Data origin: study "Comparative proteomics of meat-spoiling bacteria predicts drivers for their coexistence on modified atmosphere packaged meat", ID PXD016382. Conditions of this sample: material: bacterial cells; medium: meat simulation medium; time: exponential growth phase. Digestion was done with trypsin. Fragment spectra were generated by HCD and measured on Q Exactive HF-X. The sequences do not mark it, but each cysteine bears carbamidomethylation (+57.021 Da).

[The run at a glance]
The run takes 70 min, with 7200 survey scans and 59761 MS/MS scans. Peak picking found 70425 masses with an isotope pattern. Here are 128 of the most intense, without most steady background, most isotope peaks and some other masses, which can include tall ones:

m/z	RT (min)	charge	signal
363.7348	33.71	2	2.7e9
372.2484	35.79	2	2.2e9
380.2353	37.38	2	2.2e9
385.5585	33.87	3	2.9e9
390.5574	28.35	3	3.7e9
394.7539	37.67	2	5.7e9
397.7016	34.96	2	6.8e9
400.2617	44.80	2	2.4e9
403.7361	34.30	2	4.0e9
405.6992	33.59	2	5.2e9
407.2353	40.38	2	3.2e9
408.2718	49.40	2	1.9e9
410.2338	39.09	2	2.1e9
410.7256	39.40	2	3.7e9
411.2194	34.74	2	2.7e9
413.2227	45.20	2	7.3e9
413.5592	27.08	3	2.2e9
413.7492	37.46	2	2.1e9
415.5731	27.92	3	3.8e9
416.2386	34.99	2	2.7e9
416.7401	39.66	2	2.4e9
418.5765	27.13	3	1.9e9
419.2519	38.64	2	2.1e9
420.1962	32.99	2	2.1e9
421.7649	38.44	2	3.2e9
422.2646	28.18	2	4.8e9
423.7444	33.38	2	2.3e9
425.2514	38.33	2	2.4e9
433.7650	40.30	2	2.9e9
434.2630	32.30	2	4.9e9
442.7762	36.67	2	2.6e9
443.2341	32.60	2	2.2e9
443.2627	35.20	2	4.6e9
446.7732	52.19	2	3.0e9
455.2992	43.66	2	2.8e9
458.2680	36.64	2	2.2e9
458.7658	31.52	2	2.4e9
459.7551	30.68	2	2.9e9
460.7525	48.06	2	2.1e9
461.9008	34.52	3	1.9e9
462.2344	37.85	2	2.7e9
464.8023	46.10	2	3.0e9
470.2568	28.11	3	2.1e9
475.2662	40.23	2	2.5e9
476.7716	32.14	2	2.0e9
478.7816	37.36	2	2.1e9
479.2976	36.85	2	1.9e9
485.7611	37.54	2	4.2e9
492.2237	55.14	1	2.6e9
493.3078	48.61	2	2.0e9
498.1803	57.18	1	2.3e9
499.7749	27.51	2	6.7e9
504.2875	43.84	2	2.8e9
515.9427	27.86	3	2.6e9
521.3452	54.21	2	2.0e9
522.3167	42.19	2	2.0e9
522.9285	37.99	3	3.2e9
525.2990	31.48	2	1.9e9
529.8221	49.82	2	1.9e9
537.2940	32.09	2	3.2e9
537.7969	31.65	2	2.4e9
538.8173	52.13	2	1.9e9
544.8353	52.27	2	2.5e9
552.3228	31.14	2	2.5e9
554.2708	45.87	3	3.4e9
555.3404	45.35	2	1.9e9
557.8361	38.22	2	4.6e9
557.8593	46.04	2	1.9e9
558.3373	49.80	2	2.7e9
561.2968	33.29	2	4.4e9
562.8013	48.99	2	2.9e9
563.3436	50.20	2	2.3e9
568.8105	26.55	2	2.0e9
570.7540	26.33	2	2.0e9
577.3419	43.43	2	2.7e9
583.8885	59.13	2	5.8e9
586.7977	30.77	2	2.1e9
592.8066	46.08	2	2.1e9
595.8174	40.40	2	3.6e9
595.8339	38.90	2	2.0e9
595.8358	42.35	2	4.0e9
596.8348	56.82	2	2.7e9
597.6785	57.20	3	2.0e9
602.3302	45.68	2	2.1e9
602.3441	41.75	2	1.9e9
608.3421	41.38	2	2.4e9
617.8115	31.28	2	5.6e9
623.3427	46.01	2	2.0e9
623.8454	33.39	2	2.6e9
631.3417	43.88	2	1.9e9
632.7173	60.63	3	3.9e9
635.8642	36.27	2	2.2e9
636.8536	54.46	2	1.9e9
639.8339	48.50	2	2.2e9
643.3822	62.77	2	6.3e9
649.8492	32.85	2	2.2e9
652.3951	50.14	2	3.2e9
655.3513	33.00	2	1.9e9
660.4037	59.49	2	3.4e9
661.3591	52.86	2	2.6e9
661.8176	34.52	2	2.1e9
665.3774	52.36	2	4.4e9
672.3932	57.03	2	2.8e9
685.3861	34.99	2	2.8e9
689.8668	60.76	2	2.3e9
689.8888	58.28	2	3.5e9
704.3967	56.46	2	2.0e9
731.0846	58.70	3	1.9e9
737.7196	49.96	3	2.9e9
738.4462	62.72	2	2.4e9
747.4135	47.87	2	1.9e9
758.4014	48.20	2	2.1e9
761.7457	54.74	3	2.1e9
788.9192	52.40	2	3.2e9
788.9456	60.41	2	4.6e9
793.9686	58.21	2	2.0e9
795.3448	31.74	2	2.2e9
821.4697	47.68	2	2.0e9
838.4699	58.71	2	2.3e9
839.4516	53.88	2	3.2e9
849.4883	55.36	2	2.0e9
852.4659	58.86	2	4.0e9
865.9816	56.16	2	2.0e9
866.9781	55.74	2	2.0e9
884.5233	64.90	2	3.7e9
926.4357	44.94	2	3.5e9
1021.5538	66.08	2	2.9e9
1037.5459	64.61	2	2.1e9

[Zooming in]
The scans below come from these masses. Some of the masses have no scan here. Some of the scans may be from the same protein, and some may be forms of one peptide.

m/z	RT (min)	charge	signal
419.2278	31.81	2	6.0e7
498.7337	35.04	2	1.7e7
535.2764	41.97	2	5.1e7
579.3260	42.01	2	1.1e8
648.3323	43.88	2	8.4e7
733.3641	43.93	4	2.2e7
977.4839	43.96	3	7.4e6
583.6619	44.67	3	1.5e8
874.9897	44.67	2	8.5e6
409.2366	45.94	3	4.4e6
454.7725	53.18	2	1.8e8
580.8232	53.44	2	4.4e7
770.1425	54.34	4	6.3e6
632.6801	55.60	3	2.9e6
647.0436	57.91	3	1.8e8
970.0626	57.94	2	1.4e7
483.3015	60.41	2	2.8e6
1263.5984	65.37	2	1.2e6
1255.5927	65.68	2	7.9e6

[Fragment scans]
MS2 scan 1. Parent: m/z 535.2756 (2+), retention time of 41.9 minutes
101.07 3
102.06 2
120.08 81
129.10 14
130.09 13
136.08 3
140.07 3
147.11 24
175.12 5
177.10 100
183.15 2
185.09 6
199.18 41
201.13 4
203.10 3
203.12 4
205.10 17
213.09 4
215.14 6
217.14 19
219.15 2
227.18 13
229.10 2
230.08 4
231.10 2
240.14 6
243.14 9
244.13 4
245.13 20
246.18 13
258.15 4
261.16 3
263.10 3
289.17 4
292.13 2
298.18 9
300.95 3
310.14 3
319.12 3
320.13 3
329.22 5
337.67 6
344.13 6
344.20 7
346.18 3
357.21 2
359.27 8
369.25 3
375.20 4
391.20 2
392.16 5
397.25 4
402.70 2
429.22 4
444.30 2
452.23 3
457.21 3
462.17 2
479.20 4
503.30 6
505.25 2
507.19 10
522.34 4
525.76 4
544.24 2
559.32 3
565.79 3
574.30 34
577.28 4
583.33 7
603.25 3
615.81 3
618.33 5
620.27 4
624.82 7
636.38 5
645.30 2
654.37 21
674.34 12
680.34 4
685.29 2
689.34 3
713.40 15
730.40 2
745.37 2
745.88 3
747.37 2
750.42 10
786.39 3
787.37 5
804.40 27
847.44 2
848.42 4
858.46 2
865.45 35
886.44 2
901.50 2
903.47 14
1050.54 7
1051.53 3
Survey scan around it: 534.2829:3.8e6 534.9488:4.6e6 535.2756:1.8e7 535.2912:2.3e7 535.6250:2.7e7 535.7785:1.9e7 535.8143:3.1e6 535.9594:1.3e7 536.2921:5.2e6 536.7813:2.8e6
Best candidate: GFDNNYLVK (confidence 99%)
Protein: Lipoteichoic acid synthase (ltaSB, A0A1D2LX46)
Matched peaks: 120.08 F immonium, 129.10 y1-H2O, 130.09 y1-NH3, 136.08 Y immonium, 147.11 y1, 177.10 a2, 205.10 b2, 246.18 y2, 292.13 a3, 320.13 b3, 344.13 DNN internal, 359.27 y3, 391.20 NYL internal, 392.16 NNY internal, 505.25 NNYL internal, 507.19 DNNY internal, 522.34 y4, 636.38 y5, 750.42 y6, 847.44 y7-H2O, 848.42 y7-NH3, 865.45 y7
Likely interfering peptide: ILETPFVGEDKNNK, 3+, precursor 535.29. Ions: 227.18 b2, 261.16 y2, 375.20 y3, 503.30 y4, 618.33 y5, 747.37 y6, 804.40 y7, 903.47 y8, 1050.54 y9

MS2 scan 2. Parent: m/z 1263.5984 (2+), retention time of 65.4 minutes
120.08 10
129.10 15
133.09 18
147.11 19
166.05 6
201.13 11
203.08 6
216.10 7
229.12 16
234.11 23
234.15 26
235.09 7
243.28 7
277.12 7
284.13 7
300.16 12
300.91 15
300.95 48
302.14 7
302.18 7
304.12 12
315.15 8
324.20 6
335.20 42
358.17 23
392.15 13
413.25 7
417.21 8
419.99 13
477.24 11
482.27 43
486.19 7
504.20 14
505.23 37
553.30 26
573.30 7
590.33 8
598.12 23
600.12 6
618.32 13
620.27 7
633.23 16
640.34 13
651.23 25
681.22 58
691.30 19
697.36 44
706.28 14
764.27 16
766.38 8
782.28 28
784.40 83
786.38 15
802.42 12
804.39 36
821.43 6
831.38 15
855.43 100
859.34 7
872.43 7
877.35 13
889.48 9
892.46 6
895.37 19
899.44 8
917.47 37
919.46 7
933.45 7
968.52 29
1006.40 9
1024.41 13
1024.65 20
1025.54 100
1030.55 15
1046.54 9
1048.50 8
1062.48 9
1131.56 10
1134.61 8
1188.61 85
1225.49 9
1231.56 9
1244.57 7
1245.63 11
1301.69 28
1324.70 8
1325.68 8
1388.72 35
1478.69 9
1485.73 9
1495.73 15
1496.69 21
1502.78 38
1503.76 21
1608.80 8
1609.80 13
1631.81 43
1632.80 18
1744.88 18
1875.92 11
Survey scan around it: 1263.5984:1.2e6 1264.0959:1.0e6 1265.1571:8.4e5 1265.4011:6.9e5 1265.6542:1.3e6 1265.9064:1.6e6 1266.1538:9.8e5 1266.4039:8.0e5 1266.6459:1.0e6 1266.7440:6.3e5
Best candidate: TSDAEM[Oxidation]MLENSLYGLASGSAFTSK (confidence 90%)
Protein: Lipoteichoic acid synthase (ltaSB, A0A1D2LX46)
Matched peaks: 120.08 F immonium, 129.10 y1-H2O, 147.11 y1, 201.13 SL internal, 216.10 ASG internal, 234.15 y2, 304.12 b3, 335.20 y3, 482.27 y4, 486.19 b5-H2O, 504.20 b5, 553.30 y5, 633.23 b6-H2O, 640.34 y6, 651.23 b6, 697.36 y7, 764.27 b7-H2O, 766.38 y8-H2O, 782.28 b7, 784.40 y8, 855.43 y9, 877.35 b8-H2O, 895.37 b8, 968.52 y10, 1006.40 b9-H2O, 1024.41 b9, 1025.54 y11, 1188.61 y12, 1225.49 b11, 1301.69 y13, 1388.72 y14, 1485.73 y15-NH3, 1502.78 y15, 1631.81 y16

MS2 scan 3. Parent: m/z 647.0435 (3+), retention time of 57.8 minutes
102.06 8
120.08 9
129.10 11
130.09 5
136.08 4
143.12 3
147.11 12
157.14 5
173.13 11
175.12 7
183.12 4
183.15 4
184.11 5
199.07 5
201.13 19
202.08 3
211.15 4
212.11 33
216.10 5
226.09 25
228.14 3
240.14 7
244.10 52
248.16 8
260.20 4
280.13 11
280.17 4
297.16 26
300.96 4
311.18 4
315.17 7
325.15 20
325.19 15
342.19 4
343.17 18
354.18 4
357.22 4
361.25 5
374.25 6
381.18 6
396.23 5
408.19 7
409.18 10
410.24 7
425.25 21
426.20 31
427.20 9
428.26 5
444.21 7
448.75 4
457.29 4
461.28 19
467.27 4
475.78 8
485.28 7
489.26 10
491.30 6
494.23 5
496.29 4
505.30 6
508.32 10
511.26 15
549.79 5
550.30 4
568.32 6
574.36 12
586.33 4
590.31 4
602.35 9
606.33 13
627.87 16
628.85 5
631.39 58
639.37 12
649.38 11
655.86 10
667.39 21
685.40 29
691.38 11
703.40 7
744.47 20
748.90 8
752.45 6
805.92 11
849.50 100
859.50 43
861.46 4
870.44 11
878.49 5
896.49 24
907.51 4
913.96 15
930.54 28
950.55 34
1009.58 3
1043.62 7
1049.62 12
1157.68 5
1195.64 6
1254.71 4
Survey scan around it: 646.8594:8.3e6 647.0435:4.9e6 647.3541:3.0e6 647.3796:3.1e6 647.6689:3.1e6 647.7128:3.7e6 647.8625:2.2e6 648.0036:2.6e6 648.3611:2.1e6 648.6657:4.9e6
Best candidate: EKGGLTVPNLADLGLSNIK (confidence 98%)
Protein: Phosphopentomutase (deoB, A0A1D2KBN2)
Matched peaks: 102.06 a1, 129.10 y1-H2O, 130.09 y1-NH3, 147.11 y1, 228.14 GGL internal, 240.14 b2-H2O, 260.20 y2, 297.16 b3-H2O, 311.18 VPN internal, 315.17 b3, 325.19 PNL internal, 354.18 b4-H2O, 357.22 y3-NH3, 374.25 y3, 396.23 PNLA internal, 428.26 LSNI internal, 448.75 b9++, 461.28 y4, 467.27 b5-H2O, 485.28 b5, 496.29 b10-H2O++, 505.30 b10++, 511.26 PNLAD internal, 568.32 b6-H2O, 574.36 y5, 586.33 b6, 627.87 y12++, 631.39 y6, 667.39 b7-H2O, 685.40 b7, 744.47 y7, 859.50 y8, 878.49 b9-H2O, 896.49 b9, 930.54 y9, 1009.58 b10, 1043.62 y10, 1157.68 y11, 1195.64 b12, 1254.71 y12

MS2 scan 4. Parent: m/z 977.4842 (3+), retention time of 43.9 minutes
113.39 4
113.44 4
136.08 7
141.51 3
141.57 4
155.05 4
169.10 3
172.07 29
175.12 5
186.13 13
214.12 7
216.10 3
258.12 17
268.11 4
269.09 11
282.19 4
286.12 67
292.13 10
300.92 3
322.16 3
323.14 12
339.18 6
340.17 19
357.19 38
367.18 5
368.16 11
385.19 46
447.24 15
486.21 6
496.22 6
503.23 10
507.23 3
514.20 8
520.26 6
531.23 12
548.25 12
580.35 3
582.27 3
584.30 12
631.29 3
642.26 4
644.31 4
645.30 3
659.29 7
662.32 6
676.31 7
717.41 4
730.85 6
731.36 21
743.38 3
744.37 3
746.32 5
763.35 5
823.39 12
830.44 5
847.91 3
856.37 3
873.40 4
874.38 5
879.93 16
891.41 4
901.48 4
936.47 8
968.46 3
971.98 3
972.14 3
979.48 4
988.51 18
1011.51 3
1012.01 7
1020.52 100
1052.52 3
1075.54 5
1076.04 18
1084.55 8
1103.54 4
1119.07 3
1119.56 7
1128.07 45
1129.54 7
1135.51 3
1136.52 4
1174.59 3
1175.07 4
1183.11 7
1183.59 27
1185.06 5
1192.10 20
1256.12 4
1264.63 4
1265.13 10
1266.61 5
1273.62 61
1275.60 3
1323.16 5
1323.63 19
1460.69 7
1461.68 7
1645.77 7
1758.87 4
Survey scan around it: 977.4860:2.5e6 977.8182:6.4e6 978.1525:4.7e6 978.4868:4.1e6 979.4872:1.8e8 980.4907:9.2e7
Best candidate: GNNVYQSQPAILGQHGYDSAVFHGNTR (confidence 99%)
Protein: Lipoteichoic acid synthase (ltaSB, A0A1D2LX46)
Matched peaks: 136.08 Y immonium, 155.05 b2-NH3, 169.10 PA internal, 172.07 b2, 175.12 y1, 186.13 NV-CO internal, 214.12 NV internal, 216.10 QS internal, 258.12 a3, 268.11 b3-H2O, 269.09 b3-NH3, 282.19 PAI internal, 286.12 b3, 292.13 YQ internal, 357.19 a4, 367.18 b4-H2O, 368.16 b4-NH3, 385.19 b4, 447.24 y4, 507.23 YQSQ internal, 520.26 a5, 531.23 b5-NH3, 548.25 b5, 580.35 PAILGQ internal, 584.30 y5, 659.29 b6-NH3, 662.32 y12++, 676.31 b6, 730.85 y13++, 731.36 y6, 746.32 b7-NH3, 763.35 b7, 823.39 y15++, 830.44 y7, 873.40 b8-H2O, 874.38 b8-NH3, 879.93 y16++, 891.41 b8, 901.48 y8, 936.47 y17++, 988.51 y9, 1011.51 y19-H2O++, 1012.01 y19-NH3++, 1020.52 y19++, 1075.54 y20-H2O++, 1076.04 y20-NH3++, 1084.55 y20++, 1103.54 y10, 1119.56 y21-NH3++, 1128.07 y21++, 1183.59 y22-NH3++, 1192.10 y22++, 1264.63 y23-H2O++, 1265.13 y23-NH3++, 1266.61 y11, 1273.62 y23++, 1323.16 y24++, 1323.63 y12, 1460.69 y13, 1461.68 y13 13C, 1645.77 y15, 1758.87 y16

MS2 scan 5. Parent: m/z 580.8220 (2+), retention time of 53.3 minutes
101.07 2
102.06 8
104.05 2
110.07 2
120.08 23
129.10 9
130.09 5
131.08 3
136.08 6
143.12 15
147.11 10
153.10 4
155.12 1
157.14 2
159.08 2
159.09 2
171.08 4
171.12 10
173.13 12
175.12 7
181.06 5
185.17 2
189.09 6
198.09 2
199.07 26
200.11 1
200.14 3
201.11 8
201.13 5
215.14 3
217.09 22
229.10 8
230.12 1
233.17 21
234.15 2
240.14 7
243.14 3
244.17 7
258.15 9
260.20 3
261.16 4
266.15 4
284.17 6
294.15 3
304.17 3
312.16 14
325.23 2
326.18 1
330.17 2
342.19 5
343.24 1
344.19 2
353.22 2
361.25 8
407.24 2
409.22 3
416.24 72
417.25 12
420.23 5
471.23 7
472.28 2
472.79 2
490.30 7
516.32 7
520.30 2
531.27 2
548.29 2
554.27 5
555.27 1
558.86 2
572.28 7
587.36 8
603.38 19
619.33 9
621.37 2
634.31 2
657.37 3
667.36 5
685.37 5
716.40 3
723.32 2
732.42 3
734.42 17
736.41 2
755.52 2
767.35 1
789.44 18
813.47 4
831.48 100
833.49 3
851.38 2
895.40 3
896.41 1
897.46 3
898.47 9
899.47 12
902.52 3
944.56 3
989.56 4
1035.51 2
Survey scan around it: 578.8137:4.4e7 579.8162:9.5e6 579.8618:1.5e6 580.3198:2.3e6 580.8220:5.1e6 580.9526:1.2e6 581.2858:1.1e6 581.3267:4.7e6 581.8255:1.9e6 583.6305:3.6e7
Best candidate: ESIPMLETLK (confidence 99%)
Protein: Lipoteichoic acid synthase (ltaSB, A0A1D2LX46)
Matched peaks: 102.06 a1, 104.05 M immonium, 129.10 y1-H2O, 130.09 y1-NH3, 147.11 y1, 173.13 SI-CO internal, 189.09 a2, 199.07 b2-H2O, 201.11 PM-CO internal, 201.13 SI internal, 215.14 TL internal, 217.09 b2, 229.10 PM internal, 243.14 LE internal, 260.20 y2, 312.16 b3-H2O, 326.18 LET-H2O internal, 330.17 b3, 342.19 IPM internal, 343.24 y3-H2O, 344.19 LET internal, 361.25 y3, 407.24 y7-H2O++, 409.22 b4-H2O, 416.24 y7++, 471.23 PMLE internal, 472.28 y4-H2O, 472.79 y8++, 490.30 y4, 572.28 PMLET internal, 603.38 y5, 685.37 PMLETL internal, 734.42 y6, 813.47 y7-H2O, 831.48 y7, 944.56 y8
Likely interfering peptide: GLSLGIAQWSK, 2+, precursor 580.34. Ions: 171.12 b2, 234.15 y2, 258.15 b3, 420.23 y3, 548.29 y4, 619.33 y5, 732.42 y6, 789.44 y7, 902.52 y8, 989.56 y9

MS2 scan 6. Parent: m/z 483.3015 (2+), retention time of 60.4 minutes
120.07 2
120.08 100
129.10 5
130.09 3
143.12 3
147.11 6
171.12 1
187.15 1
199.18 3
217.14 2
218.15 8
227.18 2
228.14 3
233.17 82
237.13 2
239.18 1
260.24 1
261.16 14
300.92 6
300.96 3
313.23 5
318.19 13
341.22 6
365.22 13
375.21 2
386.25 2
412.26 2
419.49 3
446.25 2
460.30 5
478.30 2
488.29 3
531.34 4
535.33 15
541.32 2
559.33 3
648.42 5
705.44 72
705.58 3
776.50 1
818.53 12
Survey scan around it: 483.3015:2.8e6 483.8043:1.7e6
Best candidate: FLGLGLFAK (confidence 99%)
Protein: Lipoteichoic acid synthase (ltaSB, A0A1D2LX46)
Matched peaks: 120.08 F immonium, 129.10 y1-H2O, 130.09 y1-NH3, 143.12 LG-CO internal, 147.11 y1, 171.12 LG internal, 218.15 y2, 228.14 GLG internal, 233.17 a2, 261.16 b2, 318.19 b3, 341.22 LGLG internal, 365.22 y3, 460.30 y4-H2O, 478.30 y4, 488.29 b5, 535.33 y5, 648.42 y6, 705.44 y7, 818.53 y8

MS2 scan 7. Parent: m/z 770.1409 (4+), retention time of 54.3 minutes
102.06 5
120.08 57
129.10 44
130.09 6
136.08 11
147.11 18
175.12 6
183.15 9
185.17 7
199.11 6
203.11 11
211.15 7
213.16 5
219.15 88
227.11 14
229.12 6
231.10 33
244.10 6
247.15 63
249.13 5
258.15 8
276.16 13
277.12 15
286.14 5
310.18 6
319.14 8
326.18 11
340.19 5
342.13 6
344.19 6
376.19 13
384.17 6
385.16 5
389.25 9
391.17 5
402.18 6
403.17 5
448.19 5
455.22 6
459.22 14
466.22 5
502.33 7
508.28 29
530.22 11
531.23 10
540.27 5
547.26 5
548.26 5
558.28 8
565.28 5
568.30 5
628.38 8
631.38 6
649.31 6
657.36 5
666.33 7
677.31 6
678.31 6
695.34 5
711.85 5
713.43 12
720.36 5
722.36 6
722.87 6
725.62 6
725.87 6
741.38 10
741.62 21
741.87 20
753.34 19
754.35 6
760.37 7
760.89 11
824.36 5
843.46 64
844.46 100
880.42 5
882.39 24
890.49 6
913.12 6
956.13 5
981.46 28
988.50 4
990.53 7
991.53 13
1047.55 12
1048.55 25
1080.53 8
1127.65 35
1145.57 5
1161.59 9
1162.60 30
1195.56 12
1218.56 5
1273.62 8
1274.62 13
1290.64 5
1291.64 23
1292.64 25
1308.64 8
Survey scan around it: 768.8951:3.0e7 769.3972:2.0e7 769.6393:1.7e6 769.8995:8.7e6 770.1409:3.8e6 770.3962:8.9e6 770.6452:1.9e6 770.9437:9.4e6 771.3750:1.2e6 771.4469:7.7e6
Best candidate: LPEVFANM[Oxidation]KEDDLLIITADHGNDPTYK picked at isotope +2 (confidence 50%); alternatively LPEVFAN[Deamidated]M[Oxidation]KEDDLLIITADHGNDPTYK picked at isotope +1 (confidence 40%)
Deamidation and a 13C precursor both add about 1 Da.
Protein: Phosphopentomutase (deoB, A0A1D2KBN2)
Matched peaks for the first candidate: 102.06 E immonium, 120.08 F immonium, 129.10 y1-H2O, 130.09 y1-NH3, 136.08 Y immonium, 147.11 y1, 183.15 a2, 211.15 b2, 310.18 y2, 340.19 b3, 466.22 y8++, 508.28 y4, 666.33 y12++, 722.87 y13++, 1161.59 b21-NH3++, 1218.56 y11, 1290.64 b11, 1291.64 b11 13C, 1292.64 b11 13C2

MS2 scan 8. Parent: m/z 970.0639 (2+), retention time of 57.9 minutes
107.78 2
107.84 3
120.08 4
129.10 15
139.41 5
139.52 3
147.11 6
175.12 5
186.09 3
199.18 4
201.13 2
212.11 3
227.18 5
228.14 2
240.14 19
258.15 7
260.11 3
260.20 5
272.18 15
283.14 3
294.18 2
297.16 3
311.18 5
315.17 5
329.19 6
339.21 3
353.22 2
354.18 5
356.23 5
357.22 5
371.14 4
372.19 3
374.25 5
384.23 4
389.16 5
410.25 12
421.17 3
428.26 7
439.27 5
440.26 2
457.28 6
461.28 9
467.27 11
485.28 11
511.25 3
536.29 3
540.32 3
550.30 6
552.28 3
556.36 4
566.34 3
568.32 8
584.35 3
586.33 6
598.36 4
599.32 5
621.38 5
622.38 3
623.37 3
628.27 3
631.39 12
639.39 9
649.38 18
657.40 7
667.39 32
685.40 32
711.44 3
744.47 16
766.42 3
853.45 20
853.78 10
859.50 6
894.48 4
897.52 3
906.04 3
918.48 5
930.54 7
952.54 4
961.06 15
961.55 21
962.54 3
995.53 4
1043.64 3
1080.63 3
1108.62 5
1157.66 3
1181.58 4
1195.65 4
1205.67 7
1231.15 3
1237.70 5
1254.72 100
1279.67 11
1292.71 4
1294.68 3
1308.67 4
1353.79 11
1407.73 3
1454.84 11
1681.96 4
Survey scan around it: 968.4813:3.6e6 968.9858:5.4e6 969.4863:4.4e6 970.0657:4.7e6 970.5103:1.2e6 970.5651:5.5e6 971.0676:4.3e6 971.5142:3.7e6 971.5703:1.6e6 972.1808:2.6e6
Same neutral mass as scan 3, at another charge and at about the same time. The peaks in common include scan 3's y3, y4, y6, y7, y8, y9, y11 and y12.
Best candidate: EKGGLTVPNLADLGLSNIK (confidence 99%)
Protein: Phosphopentomutase (deoB, A0A1D2KBN2)
Matched peaks: 129.10 y1-H2O, 147.11 y1, 201.13 TV internal, 212.11 PN internal, 228.14 NL internal, 240.14 b2-H2O, 258.15 b2, 260.20 y2, 297.16 b3-H2O, 311.18 VPN internal, 315.17 b3, 329.19 GGLT internal, 354.18 b4-H2O, 356.23 y3-H2O, 357.22 y3-NH3, 372.19 b4, 374.25 y3, 428.26 LSNI internal, 457.28 a5, 461.28 y4, 467.27 b5-H2O, 485.28 b5, 511.25 PNLAD internal, 556.36 y5-H2O, 568.32 b6-H2O, 586.33 b6, 631.39 y6, 657.40 a7, 667.39 b7-H2O, 685.40 b7, 744.47 y7, 859.50 y8, 930.54 y9, 961.06 prec-H2O++, 961.55 prec-NH3++, 1080.63 b11, 1157.66 y11, 1195.65 b12, 1237.70 y12-NH3, 1254.72 y12, 1353.79 y13, 1454.84 y14, 1681.96 y17

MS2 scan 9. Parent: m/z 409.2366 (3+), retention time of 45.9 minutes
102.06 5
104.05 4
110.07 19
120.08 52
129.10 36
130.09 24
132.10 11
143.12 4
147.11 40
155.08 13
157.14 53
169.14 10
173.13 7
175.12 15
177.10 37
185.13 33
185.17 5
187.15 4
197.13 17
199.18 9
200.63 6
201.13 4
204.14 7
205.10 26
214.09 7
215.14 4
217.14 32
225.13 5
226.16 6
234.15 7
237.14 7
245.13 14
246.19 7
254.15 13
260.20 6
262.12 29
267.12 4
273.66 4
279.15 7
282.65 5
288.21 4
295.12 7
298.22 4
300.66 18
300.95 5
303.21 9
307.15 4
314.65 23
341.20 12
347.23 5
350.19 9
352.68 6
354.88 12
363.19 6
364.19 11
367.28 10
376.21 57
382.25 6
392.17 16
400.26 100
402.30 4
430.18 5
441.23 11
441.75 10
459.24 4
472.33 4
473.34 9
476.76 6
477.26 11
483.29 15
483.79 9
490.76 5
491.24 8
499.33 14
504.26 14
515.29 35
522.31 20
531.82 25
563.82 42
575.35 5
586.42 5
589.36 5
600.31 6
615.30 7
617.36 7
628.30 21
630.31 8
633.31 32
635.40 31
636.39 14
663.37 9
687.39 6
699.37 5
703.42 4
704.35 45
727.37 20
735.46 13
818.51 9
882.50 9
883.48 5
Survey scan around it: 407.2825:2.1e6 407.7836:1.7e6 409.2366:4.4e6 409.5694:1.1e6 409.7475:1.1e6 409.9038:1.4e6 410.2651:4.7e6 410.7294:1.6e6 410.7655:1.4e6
Best candidate: VPFM[Oxidation]VHVPGVK (confidence 99%)
Protein: Lipoteichoic acid synthase (ltaSB, A0A1D2LX46)
Matched peaks: 104.05 M immonium, 110.07 H immonium, 120.08 F immonium, 129.10 y1-H2O, 130.09 y1-NH3, 147.11 y1, 169.14 a2, 197.13 b2, 200.63 y4++, 246.19 y2, 254.15 VPG internal, 303.21 y3, 364.19 b6++, 376.21 y10+++, 382.25 y4-H2O, 400.26 y4, 441.75 y8++, 490.76 b9++, 491.24 b4, 499.33 y5, 515.29 y9++, 531.82 y10-CH4SO++, 563.82 y10++, 628.30 PFM[Oxidation]VH internal, 636.39 y6, 663.37 b6-CH4SO, 699.37 a6, 727.37 b6, 735.46 y7, 882.50 y8

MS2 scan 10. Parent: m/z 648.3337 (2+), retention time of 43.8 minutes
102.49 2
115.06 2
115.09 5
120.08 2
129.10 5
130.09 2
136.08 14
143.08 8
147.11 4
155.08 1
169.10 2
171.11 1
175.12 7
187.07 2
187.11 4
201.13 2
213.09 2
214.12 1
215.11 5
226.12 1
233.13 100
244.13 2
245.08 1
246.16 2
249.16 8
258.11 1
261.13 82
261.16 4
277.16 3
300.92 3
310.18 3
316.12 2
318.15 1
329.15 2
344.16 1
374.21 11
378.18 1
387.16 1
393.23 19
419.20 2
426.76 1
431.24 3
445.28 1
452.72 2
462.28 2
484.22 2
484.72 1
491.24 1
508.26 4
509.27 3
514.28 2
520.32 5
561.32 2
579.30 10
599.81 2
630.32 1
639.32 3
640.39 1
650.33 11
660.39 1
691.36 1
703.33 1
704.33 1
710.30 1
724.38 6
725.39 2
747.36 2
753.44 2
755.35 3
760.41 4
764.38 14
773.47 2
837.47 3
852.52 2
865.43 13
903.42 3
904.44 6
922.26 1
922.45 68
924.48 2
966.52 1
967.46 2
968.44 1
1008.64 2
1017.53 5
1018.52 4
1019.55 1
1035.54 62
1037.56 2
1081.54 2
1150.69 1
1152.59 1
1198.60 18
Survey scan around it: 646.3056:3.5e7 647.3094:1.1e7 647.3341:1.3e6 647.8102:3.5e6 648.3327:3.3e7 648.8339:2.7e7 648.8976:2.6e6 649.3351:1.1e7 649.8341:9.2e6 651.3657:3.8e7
Best candidate: PYLGTNAADFAR (confidence 99%)
Protein: Phosphopentomutase (deoB, A0A1D2KBN2)
Matched peaks: 115.09 AA-CO internal, 120.08 F immonium, 136.08 Y immonium, 143.08 AA internal, 171.11 LG internal, 175.12 y1, 187.07 AD internal, 233.13 a2, 246.16 y2, 249.16 YL-CO internal, 258.11 AAD internal, 261.13 b2, 277.16 YL internal, 374.21 b3, 393.23 y3, 431.24 b4, 452.72 y9-H2O++, 491.24 y4-NH3, 508.26 y4, 509.27 y10-H2O++, 514.28 b5-H2O, 579.30 y5, 599.81 y11++, 639.32 prec-H2O++, 650.33 y6, 747.36 y7-NH3, 764.38 y7, 865.43 y8, 904.44 y9-H2O, 922.45 y9, 1017.53 y10-H2O, 1018.52 y10-NH3, 1035.54 y10, 1198.60 y11

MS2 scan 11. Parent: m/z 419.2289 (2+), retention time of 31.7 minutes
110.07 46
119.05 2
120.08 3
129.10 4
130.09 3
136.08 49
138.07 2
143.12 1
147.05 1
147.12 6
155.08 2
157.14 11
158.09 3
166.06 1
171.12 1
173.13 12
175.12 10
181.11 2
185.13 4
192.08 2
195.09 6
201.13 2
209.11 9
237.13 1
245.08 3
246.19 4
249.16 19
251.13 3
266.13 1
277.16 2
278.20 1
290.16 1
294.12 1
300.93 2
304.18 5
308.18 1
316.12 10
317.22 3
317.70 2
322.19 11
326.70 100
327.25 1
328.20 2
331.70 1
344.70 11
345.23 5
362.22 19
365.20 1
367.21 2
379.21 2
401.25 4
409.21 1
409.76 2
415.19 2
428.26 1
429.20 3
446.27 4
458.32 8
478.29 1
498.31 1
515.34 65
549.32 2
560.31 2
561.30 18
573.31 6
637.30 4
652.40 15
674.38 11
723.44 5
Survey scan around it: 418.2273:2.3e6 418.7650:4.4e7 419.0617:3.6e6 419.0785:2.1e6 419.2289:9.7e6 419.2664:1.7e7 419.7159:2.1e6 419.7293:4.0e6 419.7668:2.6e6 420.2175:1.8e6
Best candidate: YLDEAVK (confidence 95%)
Protein: Lipoteichoic acid synthase (ltaSB, A0A1D2LX46)
Matched peaks: 129.10 y1-H2O, 130.09 y1-NH3, 136.08 Y immonium, 147.12 y1, 246.19 y2, 249.16 a2, 277.16 b2, 316.12 DEA internal, 317.22 y3, 415.19 DEAV internal, 428.26 y4-H2O, 429.20 LDEA internal, 446.27 y4, 561.30 y5, 674.38 y6

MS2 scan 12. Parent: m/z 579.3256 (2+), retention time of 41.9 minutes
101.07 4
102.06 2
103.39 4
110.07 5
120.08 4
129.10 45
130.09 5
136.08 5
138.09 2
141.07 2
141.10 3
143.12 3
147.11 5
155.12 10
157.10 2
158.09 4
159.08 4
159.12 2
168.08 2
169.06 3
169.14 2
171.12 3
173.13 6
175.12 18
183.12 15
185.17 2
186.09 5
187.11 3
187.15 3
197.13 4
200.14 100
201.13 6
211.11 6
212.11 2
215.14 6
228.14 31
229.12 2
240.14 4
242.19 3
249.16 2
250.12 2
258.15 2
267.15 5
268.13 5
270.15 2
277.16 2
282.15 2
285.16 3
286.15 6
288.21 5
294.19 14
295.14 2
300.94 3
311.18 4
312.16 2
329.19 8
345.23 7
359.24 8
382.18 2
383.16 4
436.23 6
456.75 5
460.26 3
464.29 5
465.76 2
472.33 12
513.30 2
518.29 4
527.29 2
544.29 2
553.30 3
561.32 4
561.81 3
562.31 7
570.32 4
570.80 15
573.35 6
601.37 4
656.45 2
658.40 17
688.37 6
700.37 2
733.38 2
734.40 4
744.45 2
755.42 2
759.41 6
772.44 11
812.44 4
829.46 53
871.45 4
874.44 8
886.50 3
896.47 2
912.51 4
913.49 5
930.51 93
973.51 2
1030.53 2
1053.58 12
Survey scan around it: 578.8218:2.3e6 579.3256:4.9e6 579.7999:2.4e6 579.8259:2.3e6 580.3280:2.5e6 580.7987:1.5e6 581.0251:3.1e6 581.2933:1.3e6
Best candidate: NLTGNGELALR (confidence 99%)
Protein: Phosphopentomutase (deoB, A0A1D2KBN2)
Matched peaks: 102.06 E immonium, 141.07 TG-H2O internal, 158.09 y1-NH3, 159.08 TG internal, 175.12 y1, 187.15 LT-CO internal, 197.13 LT-H2O internal, 200.14 a2, 211.11 b2-NH3, 215.14 LT internal, 228.14 b2, 288.21 y2, 311.18 b3-H2O, 312.16 b3-NH3, 329.19 b3, 359.24 y3, 456.75 y9-H2O++, 465.76 y9++, 472.33 y4, 513.30 y10-H2O++, 570.32 prec-H2O++, 601.37 y5, 658.40 y6, 755.42 y7-NH3, 772.44 y7, 812.44 y8-NH3, 829.46 y8, 912.51 y9-H2O, 913.49 y9-NH3, 930.51 y9

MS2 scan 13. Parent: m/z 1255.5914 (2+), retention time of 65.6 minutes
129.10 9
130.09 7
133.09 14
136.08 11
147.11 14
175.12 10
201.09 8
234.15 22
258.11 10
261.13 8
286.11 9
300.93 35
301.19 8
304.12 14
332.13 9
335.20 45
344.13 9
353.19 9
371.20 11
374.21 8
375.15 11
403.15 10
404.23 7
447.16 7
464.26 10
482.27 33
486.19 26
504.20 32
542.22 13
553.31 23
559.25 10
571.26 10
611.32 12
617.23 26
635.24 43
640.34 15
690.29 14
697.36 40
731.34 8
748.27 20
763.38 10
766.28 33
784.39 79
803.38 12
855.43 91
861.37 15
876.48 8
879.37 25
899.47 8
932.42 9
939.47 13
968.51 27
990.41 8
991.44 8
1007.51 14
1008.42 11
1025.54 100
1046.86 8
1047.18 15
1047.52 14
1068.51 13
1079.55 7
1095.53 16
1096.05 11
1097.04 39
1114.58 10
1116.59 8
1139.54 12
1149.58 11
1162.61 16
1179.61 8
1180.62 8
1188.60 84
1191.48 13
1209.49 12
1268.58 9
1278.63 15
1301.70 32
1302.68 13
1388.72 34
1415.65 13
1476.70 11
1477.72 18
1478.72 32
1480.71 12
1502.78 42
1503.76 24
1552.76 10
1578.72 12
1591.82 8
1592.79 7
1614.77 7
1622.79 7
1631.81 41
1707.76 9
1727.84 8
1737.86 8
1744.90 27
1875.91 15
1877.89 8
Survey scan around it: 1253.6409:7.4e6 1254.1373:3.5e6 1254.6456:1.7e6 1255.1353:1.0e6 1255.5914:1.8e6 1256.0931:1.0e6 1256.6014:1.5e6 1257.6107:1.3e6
Against scan 2, the neutral mass is about 16.01 Da lighter. Recurring here: scan 2's y9, y10, y11, y12, y13, y14, y15 and y16. Shifted by that mass: scan 2's b7 to 766.28, b8 to 879.37, b9 to 1008.42, b11 to 1209.49.
Best candidate: TSDAEMMLENSLYGLASGSAFTSK (confidence 99%)
Protein: Lipoteichoic acid synthase (ltaSB, A0A1D2LX46)
Matched peaks: 129.10 y1-H2O, 130.09 y1-NH3, 136.08 Y immonium, 147.11 y1, 201.09 AE internal, 234.15 y2, 286.11 b3-H2O, 304.12 b3, 332.13 AEM internal, 335.20 y3, 375.15 b4, 403.15 SDAE internal, 464.26 y4-H2O, 482.27 y4, 486.19 b5-H2O, 504.20 b5, 553.31 y5, 617.23 b6-H2O, 635.24 b6, 640.34 y6, 697.36 y7, 748.27 b7-H2O, 766.28 b7, 784.39 y8, 855.43 y9, 861.37 b8-H2O, 879.37 b8, 968.51 y10, 990.41 b9-H2O, 1008.42 b9, 1025.54 y11, 1068.51 y20++, 1095.53 y21-NH3++, 1188.60 y12, 1191.48 b11-H2O, 1209.49 b11, 1301.70 y13, 1388.72 y14, 1502.78 y15, 1614.77 y16-NH3, 1631.81 y16, 1744.90 y17, 1875.91 y18

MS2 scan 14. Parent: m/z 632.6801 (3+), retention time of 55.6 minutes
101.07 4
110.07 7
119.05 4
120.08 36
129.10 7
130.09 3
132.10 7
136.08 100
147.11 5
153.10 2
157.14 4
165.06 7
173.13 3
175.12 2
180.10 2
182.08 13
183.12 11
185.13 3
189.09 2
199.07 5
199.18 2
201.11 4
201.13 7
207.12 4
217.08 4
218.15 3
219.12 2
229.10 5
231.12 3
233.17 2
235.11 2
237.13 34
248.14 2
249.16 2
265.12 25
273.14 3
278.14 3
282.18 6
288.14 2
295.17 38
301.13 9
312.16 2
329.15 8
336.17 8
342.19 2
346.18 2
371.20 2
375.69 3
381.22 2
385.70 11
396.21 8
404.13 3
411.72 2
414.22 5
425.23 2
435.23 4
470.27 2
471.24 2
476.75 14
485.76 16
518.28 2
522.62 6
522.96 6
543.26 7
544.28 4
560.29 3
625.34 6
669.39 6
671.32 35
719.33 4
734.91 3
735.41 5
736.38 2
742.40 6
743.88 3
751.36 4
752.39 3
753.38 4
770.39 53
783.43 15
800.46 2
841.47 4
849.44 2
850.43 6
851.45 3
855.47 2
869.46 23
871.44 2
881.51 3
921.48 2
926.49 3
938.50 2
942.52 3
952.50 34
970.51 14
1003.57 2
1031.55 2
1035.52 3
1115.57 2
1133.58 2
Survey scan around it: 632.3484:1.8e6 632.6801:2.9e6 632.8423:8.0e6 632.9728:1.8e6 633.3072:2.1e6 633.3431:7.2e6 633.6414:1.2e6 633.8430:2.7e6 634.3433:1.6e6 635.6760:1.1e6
Best candidate: ESIPMLETLKQPFYAK picked at isotope +1 (confidence 95%)
Protein: Lipoteichoic acid synthase (ltaSB, A0A1D2LX46)
Matched peaks: 101.07 Q immonium, 120.08 F immonium, 129.10 y1-H2O, 130.09 y1-NH3, 136.08 Y immonium, 147.11 y1, 189.09 a2, 199.07 b2-H2O, 201.13 y2-NH3, 217.08 b2, 218.15 y2, 312.16 b3-H2O, 342.19 IPM internal, 381.22 y3, 522.62 y13+++, 522.96 y13+++ 13C, 625.34 y5, 669.39 y11++, 734.91 y12++, 735.41 y12++ 13C, 736.38 y6-NH3, 783.43 y13++, 881.51 y7

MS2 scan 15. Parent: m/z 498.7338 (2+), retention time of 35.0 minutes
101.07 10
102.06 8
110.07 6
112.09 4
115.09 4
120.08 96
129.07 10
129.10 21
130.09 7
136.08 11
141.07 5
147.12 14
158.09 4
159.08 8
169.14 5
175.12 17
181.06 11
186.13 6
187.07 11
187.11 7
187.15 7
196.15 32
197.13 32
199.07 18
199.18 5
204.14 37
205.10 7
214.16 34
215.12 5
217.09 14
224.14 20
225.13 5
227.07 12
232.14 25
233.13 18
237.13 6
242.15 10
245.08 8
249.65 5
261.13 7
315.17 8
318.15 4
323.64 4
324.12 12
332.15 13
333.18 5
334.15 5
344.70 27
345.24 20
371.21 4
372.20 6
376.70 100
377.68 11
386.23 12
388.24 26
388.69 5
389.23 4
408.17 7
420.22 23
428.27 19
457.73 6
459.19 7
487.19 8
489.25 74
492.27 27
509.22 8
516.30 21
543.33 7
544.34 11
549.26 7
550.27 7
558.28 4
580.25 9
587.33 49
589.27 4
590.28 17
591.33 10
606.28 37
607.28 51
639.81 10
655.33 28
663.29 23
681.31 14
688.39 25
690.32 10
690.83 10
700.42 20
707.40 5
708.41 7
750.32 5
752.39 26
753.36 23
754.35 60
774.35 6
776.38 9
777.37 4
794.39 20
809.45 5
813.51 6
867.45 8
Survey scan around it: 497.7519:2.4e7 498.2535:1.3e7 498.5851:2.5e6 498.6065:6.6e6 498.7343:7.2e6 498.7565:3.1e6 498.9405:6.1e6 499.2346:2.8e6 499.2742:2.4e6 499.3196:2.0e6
Best candidate: EDPYM[Oxidation]LGR (confidence 98%)
Protein: Phosphopentomutase (deoB, A0A1D2KBN2)
Matched peaks: 102.06 a1, 112.09 R-NH3 immonium, 136.08 Y immonium, 158.09 y1-NH3, 175.12 y1, 215.12 y2-NH3, 217.09 a2, 227.07 b2-H2O, 232.14 y2, 245.08 b2, 324.12 b3-H2O, 344.70 y6-CH4SO++, 376.70 y6++, 428.27 y4-CH4SO, 487.19 b4-H2O, 492.27 y4, 655.33 y5, 688.39 y6-CH4SO, 752.39 y6
Likely interfering peptide: HEQNATLIAQGVGR, 3+, precursor 498.61. Ions: 388.24 y4, 509.22 b4, 516.30 y5, 580.25 b5, 587.33 y6, 681.31 b6, 700.42 y7, 794.39 b7

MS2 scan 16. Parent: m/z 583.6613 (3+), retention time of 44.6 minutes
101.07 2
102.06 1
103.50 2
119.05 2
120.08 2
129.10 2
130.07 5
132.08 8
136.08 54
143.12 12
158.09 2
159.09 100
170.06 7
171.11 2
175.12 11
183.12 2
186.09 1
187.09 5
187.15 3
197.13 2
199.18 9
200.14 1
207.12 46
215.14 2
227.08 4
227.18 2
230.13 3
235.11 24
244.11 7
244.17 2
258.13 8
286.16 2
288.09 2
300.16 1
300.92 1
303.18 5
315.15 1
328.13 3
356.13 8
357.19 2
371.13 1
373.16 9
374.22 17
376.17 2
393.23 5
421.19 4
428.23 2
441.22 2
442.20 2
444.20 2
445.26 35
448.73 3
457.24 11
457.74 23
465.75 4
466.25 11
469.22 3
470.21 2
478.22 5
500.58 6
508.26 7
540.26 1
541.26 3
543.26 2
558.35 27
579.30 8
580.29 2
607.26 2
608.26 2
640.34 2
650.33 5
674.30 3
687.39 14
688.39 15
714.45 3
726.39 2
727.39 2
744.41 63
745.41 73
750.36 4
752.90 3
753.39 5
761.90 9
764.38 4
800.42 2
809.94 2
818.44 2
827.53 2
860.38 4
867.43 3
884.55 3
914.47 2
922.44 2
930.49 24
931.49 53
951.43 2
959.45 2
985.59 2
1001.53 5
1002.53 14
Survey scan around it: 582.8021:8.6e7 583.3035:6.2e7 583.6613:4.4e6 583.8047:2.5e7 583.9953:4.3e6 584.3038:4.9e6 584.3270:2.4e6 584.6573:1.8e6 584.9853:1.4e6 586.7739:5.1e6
Compared with scan 10, this peptide measures about 453.31 Da heavier. Shared peaks include scan 10's y1, y3, y4, y5, y6, y7 and y9. Shifted by that mass: that scan's b2 to 714.45 (b6 here), b3 to 827.53 (b7 here), b4 to 884.55 (b8 here).
Best candidate: IIARPYLGTNAADFAR (confidence 99%)
Protein: Phosphopentomutase (deoB, A0A1D2KBN2)
Matched peaks: 120.08 F immonium, 136.08 Y immonium, 158.09 y1-NH3, 175.12 y1, 199.18 a2, 227.18 b2, 393.23 y3, 508.26 y4, 579.30 y5, 650.33 y6, 714.45 b6, 752.90 y14-H2O++, 753.39 y14-NH3++, 761.90 y14++, 764.38 y7, 809.94 y15-NH3++, 818.44 y15++, 827.53 b7, 884.55 b8, 922.44 y9, 985.59 b9

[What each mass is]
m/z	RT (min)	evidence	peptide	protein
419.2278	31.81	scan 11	YLDEAVK	ltaSB
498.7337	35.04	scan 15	EDPYM[Oxidation]LGR	deoB
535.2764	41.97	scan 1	GFDNNYLVK	ltaSB
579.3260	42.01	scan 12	NLTGNGELALR	deoB
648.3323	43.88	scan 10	PYLGTNAADFAR	deoB
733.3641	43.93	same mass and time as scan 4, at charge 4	GNNVYQSQPAILGQHGYDSAVFHGNTR	ltaSB
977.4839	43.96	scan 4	GNNVYQSQPAILGQHGYDSAVFHGNTR	ltaSB
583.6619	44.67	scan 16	IIARPYLGTNAADFAR	deoB
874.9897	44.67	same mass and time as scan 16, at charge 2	IIARPYLGTNAADFAR	deoB
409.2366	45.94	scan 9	VPFM[Oxidation]VHVPGVK	ltaSB
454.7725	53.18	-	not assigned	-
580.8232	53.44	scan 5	ESIPMLETLK	ltaSB
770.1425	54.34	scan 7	LPEVFANM[Oxidation]KEDDLLIITADHGNDPTYK picked at isotope +2 (uncertain)	deoB
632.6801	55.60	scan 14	ESIPMLETLKQPFYAK picked at isotope +1	ltaSB
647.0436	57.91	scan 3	EKGGLTVPNLADLGLSNIK	deoB
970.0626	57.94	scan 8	EKGGLTVPNLADLGLSNIK	deoB
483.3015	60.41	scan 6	FLGLGLFAK	ltaSB
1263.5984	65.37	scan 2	TSDAEM[Oxidation]MLENSLYGLASGSAFTSK	ltaSB
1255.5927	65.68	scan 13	TSDAEMMLENSLYGLASGSAFTSK	ltaSB

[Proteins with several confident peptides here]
- Scans 1, 2, 4, 5, 6, 9, 11, 13 and 14: 8 peptides of Lipoteichoic acid synthase (ltaSB, A0A1D2LX46). These scans cover residues 60-68, 188-196, 303-353, 396-411, 449-455 and 509-519 of its 657 residues.
- Scans 3, 7, 8, 10, 12, 15 and 16: 6 peptides of Phosphopentomutase (deoB, A0A1D2KBN2). These scans cover residues 41-59, 187-210, 311-337 and 354-364 of its 394 residues.